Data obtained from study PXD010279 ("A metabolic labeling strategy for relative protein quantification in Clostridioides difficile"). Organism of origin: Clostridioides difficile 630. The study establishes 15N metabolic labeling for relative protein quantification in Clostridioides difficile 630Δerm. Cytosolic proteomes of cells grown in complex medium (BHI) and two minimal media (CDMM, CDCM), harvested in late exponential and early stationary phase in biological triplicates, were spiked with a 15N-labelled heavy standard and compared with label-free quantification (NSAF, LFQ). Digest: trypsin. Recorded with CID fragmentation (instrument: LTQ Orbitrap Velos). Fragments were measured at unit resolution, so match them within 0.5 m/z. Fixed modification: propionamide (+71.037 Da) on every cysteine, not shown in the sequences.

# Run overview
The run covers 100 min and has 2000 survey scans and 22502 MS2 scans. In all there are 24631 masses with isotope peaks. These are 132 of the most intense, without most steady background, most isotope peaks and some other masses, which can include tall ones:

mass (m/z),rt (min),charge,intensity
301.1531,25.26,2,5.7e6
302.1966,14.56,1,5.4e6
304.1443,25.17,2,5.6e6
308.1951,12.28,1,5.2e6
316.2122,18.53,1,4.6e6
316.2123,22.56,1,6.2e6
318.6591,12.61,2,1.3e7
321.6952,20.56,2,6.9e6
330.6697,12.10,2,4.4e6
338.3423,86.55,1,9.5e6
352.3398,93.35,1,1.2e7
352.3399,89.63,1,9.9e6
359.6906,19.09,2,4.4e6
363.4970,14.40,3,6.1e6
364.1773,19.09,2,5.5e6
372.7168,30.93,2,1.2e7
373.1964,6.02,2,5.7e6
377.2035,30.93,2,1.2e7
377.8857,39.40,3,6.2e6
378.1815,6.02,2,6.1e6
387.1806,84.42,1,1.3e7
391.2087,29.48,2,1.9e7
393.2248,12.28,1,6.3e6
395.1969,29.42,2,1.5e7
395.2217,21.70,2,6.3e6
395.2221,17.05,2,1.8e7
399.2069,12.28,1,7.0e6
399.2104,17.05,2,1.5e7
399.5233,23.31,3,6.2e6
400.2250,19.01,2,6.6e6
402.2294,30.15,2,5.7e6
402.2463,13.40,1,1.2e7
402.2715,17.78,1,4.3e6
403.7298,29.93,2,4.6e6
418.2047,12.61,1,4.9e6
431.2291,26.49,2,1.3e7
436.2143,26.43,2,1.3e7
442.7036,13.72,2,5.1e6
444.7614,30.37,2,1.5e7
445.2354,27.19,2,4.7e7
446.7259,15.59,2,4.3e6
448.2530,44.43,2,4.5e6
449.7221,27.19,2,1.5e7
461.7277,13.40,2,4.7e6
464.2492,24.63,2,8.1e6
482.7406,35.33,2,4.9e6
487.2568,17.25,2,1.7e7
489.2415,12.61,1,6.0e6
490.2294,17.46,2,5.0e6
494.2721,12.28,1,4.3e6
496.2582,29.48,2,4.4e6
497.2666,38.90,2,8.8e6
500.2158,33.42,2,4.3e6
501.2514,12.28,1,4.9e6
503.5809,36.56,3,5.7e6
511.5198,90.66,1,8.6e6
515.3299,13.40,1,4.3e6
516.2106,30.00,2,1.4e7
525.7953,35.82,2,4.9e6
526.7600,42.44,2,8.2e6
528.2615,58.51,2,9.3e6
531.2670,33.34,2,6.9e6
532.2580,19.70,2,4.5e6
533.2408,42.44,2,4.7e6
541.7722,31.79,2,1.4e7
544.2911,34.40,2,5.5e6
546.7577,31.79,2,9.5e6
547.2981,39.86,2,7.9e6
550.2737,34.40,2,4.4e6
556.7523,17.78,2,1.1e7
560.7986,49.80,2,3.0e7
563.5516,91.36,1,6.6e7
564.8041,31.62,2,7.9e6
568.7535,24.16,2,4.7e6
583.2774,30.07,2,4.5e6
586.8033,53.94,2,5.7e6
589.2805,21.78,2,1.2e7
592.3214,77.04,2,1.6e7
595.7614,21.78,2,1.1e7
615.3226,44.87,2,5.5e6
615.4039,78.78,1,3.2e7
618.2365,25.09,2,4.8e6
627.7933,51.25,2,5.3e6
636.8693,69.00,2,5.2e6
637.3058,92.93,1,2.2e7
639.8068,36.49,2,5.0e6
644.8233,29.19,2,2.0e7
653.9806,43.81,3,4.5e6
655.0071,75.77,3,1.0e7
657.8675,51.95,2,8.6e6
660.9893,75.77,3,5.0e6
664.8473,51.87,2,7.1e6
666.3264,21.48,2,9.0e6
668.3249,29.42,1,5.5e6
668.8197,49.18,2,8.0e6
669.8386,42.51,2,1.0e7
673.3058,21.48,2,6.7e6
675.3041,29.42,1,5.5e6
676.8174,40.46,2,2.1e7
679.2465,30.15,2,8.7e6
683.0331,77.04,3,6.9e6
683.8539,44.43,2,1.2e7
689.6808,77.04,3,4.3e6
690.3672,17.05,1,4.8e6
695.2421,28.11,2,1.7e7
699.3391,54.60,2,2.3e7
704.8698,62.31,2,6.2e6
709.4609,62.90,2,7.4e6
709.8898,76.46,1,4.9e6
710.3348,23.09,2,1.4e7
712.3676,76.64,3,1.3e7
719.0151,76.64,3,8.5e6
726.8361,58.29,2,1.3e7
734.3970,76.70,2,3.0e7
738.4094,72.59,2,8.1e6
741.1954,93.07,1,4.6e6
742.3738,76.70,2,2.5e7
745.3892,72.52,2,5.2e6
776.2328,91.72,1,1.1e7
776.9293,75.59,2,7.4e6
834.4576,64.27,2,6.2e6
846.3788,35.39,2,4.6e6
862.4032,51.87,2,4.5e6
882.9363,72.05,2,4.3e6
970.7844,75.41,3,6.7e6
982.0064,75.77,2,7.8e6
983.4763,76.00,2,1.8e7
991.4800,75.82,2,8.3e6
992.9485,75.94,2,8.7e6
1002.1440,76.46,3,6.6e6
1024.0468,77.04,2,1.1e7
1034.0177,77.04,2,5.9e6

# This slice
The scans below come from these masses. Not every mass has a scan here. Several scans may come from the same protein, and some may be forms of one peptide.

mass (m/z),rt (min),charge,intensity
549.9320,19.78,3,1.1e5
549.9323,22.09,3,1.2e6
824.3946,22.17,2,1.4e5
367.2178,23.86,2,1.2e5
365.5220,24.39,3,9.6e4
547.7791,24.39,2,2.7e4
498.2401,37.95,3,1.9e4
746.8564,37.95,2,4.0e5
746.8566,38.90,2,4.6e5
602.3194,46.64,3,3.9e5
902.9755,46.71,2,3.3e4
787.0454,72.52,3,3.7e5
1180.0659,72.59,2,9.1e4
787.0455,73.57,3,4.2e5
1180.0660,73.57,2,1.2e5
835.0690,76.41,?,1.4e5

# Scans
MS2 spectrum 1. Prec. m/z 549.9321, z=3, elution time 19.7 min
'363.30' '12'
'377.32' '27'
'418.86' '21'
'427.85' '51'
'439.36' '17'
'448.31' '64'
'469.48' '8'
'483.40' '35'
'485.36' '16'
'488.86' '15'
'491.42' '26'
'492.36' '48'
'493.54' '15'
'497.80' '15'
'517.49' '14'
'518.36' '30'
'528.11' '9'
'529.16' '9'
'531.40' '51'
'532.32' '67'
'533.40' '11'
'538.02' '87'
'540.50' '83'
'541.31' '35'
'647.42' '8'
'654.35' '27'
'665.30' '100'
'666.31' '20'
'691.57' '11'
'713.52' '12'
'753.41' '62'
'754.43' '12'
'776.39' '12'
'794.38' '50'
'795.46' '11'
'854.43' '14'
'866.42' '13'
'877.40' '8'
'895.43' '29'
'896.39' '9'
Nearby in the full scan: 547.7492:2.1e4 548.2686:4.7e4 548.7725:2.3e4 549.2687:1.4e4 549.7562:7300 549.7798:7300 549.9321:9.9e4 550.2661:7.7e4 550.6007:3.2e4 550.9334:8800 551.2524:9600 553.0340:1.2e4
Candidate sequences:
1. TGHSTVAVTEDGTSTGK: highly likely, 90%
From: Inositol-5'-monophosphate dehydrogenase (IMP dehydrogenase) (IMPDH) (IMPD) (guaB, Q185K9)
Peaks accounted for:
  377.32 b8²⁺
  418.86 b9-H2O²⁺
  427.85 b9²⁺
  439.36 y9-H2O²⁺
  448.31 y9²⁺
  483.40 b10-H2O²⁺
  488.86 y10-H2O²⁺
  492.36 b10²⁺
  497.80 y10²⁺
  654.35 b7
  665.30 y7
  666.31 y7+i
  753.41 b8
  754.43 b8+i
  776.39 y8-H2O
  794.38 y8
  795.46 y8+i
  854.43 b9
  877.40 y9-H2O
  895.43 y9
  896.39 y9+i

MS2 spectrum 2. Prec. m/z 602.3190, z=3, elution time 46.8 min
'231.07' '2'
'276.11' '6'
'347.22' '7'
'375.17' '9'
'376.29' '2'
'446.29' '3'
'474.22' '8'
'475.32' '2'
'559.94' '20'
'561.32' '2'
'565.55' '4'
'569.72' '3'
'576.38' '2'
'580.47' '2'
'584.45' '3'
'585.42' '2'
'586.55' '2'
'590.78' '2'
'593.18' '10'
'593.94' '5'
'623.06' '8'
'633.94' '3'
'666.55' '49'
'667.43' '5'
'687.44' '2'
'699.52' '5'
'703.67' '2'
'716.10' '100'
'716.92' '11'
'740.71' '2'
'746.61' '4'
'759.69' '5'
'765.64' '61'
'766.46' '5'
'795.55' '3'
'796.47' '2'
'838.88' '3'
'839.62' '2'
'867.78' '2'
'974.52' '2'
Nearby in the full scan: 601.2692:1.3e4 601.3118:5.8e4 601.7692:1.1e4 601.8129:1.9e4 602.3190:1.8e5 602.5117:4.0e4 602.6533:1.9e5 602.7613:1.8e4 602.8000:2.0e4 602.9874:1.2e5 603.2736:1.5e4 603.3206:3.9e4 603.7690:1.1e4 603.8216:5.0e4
Candidate sequences:
1. AGFVVSDSNIKPDNTLK: almost certain, 99%
From: Inositol-5'-monophosphate dehydrogenase (IMP dehydrogenase) (IMPDH) (IMPD) (guaB, Q185K9)
Peaks accounted for:
  276.11 b3
  347.22 a4
  375.17 b4
  376.29 b4+i
  446.29 a5
  474.22 b5
  559.94 b11²⁺ or y15³⁺
  561.32 b6
  565.55 y10²⁺
  623.06 y11²⁺
  666.55 y12²⁺
  716.10 y13²⁺
  765.64 y14²⁺
  838.88 y15²⁺
  867.78 y16²⁺

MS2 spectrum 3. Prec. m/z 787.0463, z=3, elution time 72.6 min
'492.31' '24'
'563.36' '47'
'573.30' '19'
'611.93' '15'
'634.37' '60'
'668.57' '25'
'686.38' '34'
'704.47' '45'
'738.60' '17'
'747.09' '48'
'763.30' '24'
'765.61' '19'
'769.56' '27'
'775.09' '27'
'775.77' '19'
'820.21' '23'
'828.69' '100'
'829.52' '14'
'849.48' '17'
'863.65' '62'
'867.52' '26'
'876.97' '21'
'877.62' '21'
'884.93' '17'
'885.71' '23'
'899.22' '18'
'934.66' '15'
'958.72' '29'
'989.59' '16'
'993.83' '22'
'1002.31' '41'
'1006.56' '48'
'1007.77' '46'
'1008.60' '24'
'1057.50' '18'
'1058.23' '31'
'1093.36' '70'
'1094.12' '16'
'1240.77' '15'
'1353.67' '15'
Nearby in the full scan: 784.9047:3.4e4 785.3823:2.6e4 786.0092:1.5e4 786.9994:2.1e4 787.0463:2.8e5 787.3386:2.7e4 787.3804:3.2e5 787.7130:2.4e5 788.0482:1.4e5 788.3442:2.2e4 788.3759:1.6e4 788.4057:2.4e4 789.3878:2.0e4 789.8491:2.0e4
Candidate sequences:
1. EGGISFIYGSQTIENEAAM(ox)VAR: almost certain, 99%
From: Inositol-5'-monophosphate dehydrogenase (IMP dehydrogenase) (IMPDH) (IMPD) (guaB, Q185K9)
Peaks accounted for:
  492.31 y4
  563.36 y5
  573.30 b6-H2O
  611.93 b12-H2O²⁺
  634.37 y6
  668.57 b13-H2O²⁺
  686.38 b7-H2O
  704.47 b7
  747.09 y14²⁺
  763.30 y7
  828.69 y15²⁺
  849.48 b8-H2O
  863.65 b16²⁺
  867.52 b8
  877.62 y8
  884.93 y16²⁺
  899.22 b17²⁺
  934.66 b18²⁺
  958.72 y17²⁺
  989.59 y9-NH3
  1002.31 y18²⁺
  1006.56 y9
  1057.50 b20²⁺
  1093.36 b21²⁺
  1240.77 b12
  1353.67 b13

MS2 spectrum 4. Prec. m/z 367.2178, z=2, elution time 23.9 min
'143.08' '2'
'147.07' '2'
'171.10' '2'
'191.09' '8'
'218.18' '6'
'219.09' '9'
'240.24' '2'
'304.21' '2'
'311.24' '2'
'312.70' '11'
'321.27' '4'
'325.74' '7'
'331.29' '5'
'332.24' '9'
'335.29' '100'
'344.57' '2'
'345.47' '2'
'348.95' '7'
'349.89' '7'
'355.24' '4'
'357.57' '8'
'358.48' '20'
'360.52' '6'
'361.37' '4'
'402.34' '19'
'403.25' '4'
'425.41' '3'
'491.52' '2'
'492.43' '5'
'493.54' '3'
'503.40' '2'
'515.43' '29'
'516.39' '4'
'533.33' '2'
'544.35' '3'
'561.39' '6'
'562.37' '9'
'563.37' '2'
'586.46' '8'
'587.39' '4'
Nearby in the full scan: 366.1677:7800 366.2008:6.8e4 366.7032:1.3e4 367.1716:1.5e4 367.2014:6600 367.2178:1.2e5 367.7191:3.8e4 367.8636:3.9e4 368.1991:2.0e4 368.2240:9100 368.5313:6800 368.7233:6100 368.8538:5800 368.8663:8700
Candidate sequences:
1. M(ox)AIALAK: almost certain, 99%
From: Inositol-5'-monophosphate dehydrogenase (IMP dehydrogenase) (IMPDH) (IMPD) (guaB, Q185K9)
Peaks accounted for:
  191.09 a2
  218.18 y2
  219.09 b2
  304.21 a3
  331.29 y3
  332.24 b3
  358.48 parent-H2O²⁺
  402.34 y4
  515.43 y5
  516.39 b5
  586.46 y6
  587.39 b6

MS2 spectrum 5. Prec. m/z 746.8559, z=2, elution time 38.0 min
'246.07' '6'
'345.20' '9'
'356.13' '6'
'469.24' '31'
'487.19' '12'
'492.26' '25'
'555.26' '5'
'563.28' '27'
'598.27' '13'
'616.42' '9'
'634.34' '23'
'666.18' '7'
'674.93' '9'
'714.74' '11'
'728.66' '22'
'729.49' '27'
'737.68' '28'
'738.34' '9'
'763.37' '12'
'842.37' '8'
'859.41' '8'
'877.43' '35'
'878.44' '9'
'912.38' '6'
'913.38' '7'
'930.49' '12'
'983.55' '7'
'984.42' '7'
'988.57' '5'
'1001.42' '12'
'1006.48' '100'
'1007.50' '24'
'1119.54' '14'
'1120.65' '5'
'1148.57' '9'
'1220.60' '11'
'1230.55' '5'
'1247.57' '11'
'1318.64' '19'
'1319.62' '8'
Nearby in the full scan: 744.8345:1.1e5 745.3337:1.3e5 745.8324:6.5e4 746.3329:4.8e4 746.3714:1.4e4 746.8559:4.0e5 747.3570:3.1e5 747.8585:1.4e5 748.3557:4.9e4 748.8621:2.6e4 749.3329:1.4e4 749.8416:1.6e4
Compared with scan 3, the neutral mass is about 866.42 Da lighter. Recurring here: scan 3's y4, y5, y6, y7, y8 and y9. Shifted by that mass: scan 3's b13 to 487.19 (b5 here).
Candidate sequences:
1. GSQTIENEAAM(ox)VAR: almost certain, 99%
From: Inositol-5'-monophosphate dehydrogenase (IMP dehydrogenase) (IMPDH) (IMPD) (guaB, Q185K9)
Peaks accounted for:
  246.07 y2
  345.20 y3
  356.13 b4-H2O
  469.24 b5-H2O
  487.19 b5
  492.26 y4
  563.28 y5
  598.27 b6-H2O
  616.42 b6 or y6-H2O
  634.34 y6
  674.93 y12²⁺
  737.68 parent-H2O²⁺
  763.37 y7
  842.37 b8-NH3
  877.43 y8
  878.44 y8+i
  912.38 b9-H2O
  913.38 b9-NH3
  930.49 b9
  983.55 b10-H2O
  988.57 y9-H2O
  1001.42 b10
  1006.48 y9
  1007.50 y9+i
  1119.54 y10
  1120.65 y10+i
  1148.57 b11
  1220.60 y11
  1230.55 b12-NH3
  1247.57 b12
  1318.64 b13
  1319.62 b13+i

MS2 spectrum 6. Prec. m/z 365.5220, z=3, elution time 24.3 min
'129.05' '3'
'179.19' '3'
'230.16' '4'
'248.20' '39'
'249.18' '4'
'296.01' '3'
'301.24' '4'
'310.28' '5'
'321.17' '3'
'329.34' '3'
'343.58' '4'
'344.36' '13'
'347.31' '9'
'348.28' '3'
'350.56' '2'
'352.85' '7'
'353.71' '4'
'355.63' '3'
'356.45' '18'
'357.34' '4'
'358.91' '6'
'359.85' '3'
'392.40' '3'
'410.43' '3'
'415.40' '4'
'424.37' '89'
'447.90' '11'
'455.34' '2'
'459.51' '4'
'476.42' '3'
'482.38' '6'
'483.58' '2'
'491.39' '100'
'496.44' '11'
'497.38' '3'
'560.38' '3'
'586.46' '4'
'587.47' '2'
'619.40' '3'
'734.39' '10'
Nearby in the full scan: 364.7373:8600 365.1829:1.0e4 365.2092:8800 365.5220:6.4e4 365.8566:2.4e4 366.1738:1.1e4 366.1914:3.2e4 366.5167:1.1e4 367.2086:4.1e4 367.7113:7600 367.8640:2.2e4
Candidate sequences:
1. ISRM(ox)DLDTK: almost certain, 99%
From: Inositol-5'-monophosphate dehydrogenase (IMP dehydrogenase) (IMPDH) (IMPD) (guaB, Q185K9)
Peaks accounted for:
  129.05 y1-H2O
  248.20 y2
  310.28 b5²⁺
  424.37 b7²⁺
  447.90 y7²⁺
  491.39 y8²⁺
  619.40 b5

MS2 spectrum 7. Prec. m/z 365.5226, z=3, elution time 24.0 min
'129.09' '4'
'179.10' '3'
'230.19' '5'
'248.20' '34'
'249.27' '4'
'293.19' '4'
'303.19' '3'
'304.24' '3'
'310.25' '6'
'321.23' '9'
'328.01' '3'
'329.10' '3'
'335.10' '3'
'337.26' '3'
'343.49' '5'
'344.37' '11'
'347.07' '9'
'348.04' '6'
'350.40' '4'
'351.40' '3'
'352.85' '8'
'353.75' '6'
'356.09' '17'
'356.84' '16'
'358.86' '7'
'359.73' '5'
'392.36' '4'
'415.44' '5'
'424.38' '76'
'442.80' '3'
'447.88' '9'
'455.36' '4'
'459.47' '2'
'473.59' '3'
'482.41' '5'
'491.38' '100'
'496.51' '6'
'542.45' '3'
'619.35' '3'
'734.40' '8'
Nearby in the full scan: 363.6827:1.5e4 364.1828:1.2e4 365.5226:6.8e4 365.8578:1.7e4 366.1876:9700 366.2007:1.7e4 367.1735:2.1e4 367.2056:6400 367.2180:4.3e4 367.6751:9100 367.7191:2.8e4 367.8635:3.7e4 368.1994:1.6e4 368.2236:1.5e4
The same precursor as scan 6 and at about the same time. Recurring here: that scan's b5, b5²⁺, b7²⁺, y2, y7²⁺ and y8²⁺.
Candidate sequences:
1. ISRM(ox)DLDTK: highly likely, 95%
From: Inositol-5'-monophosphate dehydrogenase (IMP dehydrogenase) (IMPDH) (IMPD) (guaB, Q185K9)
Peaks accounted for:
  129.09 y1-H2O
  248.20 y2
  310.25 b5²⁺
  424.38 b7²⁺
  447.88 y7²⁺
  491.38 y8²⁺
  619.35 b5

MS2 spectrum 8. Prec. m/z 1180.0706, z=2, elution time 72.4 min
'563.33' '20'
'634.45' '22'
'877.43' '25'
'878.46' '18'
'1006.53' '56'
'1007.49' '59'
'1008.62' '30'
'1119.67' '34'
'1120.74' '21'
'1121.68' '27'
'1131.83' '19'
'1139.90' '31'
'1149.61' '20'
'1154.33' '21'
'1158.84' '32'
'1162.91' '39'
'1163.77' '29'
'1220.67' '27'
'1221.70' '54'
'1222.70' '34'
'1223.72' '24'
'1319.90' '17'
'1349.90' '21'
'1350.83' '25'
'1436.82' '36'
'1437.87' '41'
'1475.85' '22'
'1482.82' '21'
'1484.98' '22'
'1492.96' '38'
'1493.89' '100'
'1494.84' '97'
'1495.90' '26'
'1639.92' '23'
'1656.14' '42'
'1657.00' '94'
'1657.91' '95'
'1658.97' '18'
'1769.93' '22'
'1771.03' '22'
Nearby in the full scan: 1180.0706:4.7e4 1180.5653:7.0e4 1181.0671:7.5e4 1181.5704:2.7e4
The same neutral mass as scan 3, in a different charge state and at about the same time. The peaks in common include scan 3's y5, y6, y8 and y9.
Candidate sequences:
1. EGGISFIYGSQTIENEAAM(ox)VAR: highly likely, 90%
From: Inositol-5'-monophosphate dehydrogenase (IMP dehydrogenase) (IMPDH) (IMPD) (guaB, Q185K9)
Peaks accounted for:
  563.33 y5
  634.45 y6
  877.43 y8
  1006.53 y9
  1119.67 y10
  1120.74 y10+i
  1121.68 b11-H2O
  1220.67 y11
  1475.85 y14-NH3
  1482.82 b14
  1492.96 y14
  1656.14 y15

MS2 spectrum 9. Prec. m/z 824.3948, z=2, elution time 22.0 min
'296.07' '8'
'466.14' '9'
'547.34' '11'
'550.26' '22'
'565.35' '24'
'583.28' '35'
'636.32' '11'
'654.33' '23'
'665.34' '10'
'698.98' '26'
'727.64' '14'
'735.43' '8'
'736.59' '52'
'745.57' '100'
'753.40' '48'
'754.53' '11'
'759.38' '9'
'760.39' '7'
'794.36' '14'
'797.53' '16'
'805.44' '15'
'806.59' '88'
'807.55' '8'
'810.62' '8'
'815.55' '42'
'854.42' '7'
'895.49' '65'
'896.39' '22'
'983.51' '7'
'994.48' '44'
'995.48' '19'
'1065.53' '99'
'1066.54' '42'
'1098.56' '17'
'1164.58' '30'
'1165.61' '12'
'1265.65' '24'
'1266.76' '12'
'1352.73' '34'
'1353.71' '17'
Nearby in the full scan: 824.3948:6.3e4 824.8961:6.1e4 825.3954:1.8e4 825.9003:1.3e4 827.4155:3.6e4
Same neutral mass as scan 1, at another charge, but 2 min later. Recurring here: scan 1's b7, b8, b9, y7, y8 and y9.
Candidate sequences:
1. TGHSTVAVTEDGTSTGK: almost certain, 99%
From: Inositol-5'-monophosphate dehydrogenase (IMP dehydrogenase) (IMPDH) (IMPD) (guaB, Q185K9)
Peaks accounted for:
  296.07 b3
  466.14 b5-H2O
  550.26 y6
  565.35 b6-H2O
  583.28 b6
  636.32 b7-H2O
  654.33 b7
  665.34 y7
  735.43 b8-H2O
  736.59 y15-H2O²⁺
  745.57 y15²⁺
  753.40 b8
  754.53 b8+i
  794.36 y8
  815.55 parent-H2O²⁺
  854.42 b9
  895.49 y9
  896.39 y9+i
  983.51 b10
  994.48 y10
  995.48 y10+i
  1065.53 y11
  1066.54 y11+i
  1098.56 b11
  1164.58 y12
  1165.61 y12+i
  1265.65 y13
  1266.76 y13+i
  1352.73 y14
  1353.71 y14+i

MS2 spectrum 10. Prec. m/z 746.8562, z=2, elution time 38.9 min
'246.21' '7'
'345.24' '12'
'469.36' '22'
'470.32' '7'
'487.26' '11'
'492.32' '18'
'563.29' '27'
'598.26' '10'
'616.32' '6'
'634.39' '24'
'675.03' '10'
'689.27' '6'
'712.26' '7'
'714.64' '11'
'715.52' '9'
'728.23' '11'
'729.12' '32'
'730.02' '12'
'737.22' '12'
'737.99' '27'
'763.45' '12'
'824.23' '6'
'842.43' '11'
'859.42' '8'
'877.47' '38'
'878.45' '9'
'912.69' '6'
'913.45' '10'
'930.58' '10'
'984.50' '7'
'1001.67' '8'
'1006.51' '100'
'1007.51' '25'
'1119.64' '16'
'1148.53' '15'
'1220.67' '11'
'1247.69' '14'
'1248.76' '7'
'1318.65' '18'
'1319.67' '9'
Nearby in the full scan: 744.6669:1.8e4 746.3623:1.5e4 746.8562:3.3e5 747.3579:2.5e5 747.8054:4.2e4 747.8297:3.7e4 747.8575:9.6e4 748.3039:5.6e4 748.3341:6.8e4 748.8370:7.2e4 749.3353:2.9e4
The same precursor as scan 5. Recurring here: that scan's y5, y6, y7, y8, y9, y10, y11 and y12²⁺.
Candidate sequences:
1. GSQTIENEAAM(ox)VAR: almost certain, 99%
From: Inositol-5'-monophosphate dehydrogenase (IMP dehydrogenase) (IMPDH) (IMPD) (guaB, Q185K9)
Peaks accounted for:
  246.21 y2
  345.24 y3
  469.36 b5-H2O
  487.26 b5
  492.32 y4
  563.29 y5
  598.26 b6-H2O
  616.32 b6
  634.39 y6
  675.03 y12²⁺
  712.26 b7-H2O
  737.99 parent-H2O²⁺
  763.45 y7
  842.43 b8-NH3
  877.47 y8
  878.45 y8+i
  913.45 b9-NH3
  930.58 b9
  984.50 b10-NH3
  1006.51 y9
  1007.51 y9+i
  1119.64 y10
  1148.53 b11
  1220.67 y11
  1247.69 b12
  1248.76 b12+i
  1318.65 b13
  1319.67 b13+i

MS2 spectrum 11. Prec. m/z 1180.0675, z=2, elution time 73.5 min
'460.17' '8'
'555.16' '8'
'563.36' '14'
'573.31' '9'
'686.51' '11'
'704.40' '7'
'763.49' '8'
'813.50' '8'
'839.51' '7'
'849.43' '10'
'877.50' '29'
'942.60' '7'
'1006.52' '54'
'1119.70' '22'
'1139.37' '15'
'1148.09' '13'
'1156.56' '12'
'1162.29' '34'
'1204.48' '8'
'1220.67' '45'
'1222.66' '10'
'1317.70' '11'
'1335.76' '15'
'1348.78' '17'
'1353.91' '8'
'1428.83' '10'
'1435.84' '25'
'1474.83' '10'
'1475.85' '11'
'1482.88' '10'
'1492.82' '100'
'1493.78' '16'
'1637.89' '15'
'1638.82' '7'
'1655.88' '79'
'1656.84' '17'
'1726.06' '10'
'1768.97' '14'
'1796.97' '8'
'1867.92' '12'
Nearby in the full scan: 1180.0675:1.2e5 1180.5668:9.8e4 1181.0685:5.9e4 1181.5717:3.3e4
Same neutral mass as scan 3, in a different charge state. Recurring here: that scan's b7, b13, y5, y7, y8 and y9.
Candidate sequences:
1. EGGISFIYGSQTIENEAAM(ox)VAR: almost certain, 99%
From: Inositol-5'-monophosphate dehydrogenase (IMP dehydrogenase) (IMPDH) (IMPD) (guaB, Q185K9)
Peaks accounted for:
  563.36 y5
  573.31 b6-H2O
  686.51 b7-H2O
  704.40 b7
  763.49 y7
  839.51 a8
  849.43 b8-H2O
  877.50 y8
  1006.52 y9
  1119.70 y10
  1220.67 y11
  1222.66 b12-H2O
  1335.76 b13-H2O
  1348.78 y12
  1353.91 b13
  1435.84 y13
  1474.83 y14-H2O
  1475.85 y14-NH3
  1482.88 b14
  1492.82 y14
  1493.78 y14+i
  1637.89 y15-H2O
  1655.88 y15
  1656.84 y15+i
  1768.97 y16
  1796.97 b17
  1867.92 b18

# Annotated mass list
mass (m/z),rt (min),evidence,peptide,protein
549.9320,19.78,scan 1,TGHSTVAVTEDGTSTGK,guaB
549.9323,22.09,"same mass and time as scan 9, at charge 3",TGHSTVAVTEDGTSTGK,guaB
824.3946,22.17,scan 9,TGHSTVAVTEDGTSTGK,guaB
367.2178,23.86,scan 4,M(ox)AIALAK,guaB
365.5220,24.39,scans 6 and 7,ISRM(ox)DLDTK,guaB
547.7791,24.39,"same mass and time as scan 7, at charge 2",ISRM(ox)DLDTK,guaB
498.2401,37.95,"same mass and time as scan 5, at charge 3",GSQTIENEAAM(ox)VAR,guaB
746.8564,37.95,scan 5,GSQTIENEAAM(ox)VAR,guaB
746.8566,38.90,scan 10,GSQTIENEAAM(ox)VAR,guaB
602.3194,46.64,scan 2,AGFVVSDSNIKPDNTLK,guaB
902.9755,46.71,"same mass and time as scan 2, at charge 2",AGFVVSDSNIKPDNTLK,guaB
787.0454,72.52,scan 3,EGGISFIYGSQTIENEAAM(ox)VAR,guaB
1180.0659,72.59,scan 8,EGGISFIYGSQTIENEAAM(ox)VAR,guaB
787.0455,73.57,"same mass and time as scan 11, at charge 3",EGGISFIYGSQTIENEAAM(ox)VAR,guaB
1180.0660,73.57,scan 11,EGGISFIYGSQTIENEAAM(ox)VAR,guaB
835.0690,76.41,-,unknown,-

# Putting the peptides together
- Scans 1, 2, 3, 4, 5, 6, 7, 8, 9, 10 and 11: 6 peptides of Inositol-5'-monophosphate dehydrogenase (IMP dehydrogenase) (IMPDH) (IMPD) (guaB, Q185K9). These scans cover residues 67-95, 101-117, 126-142 and 154-162 of its 499 residues.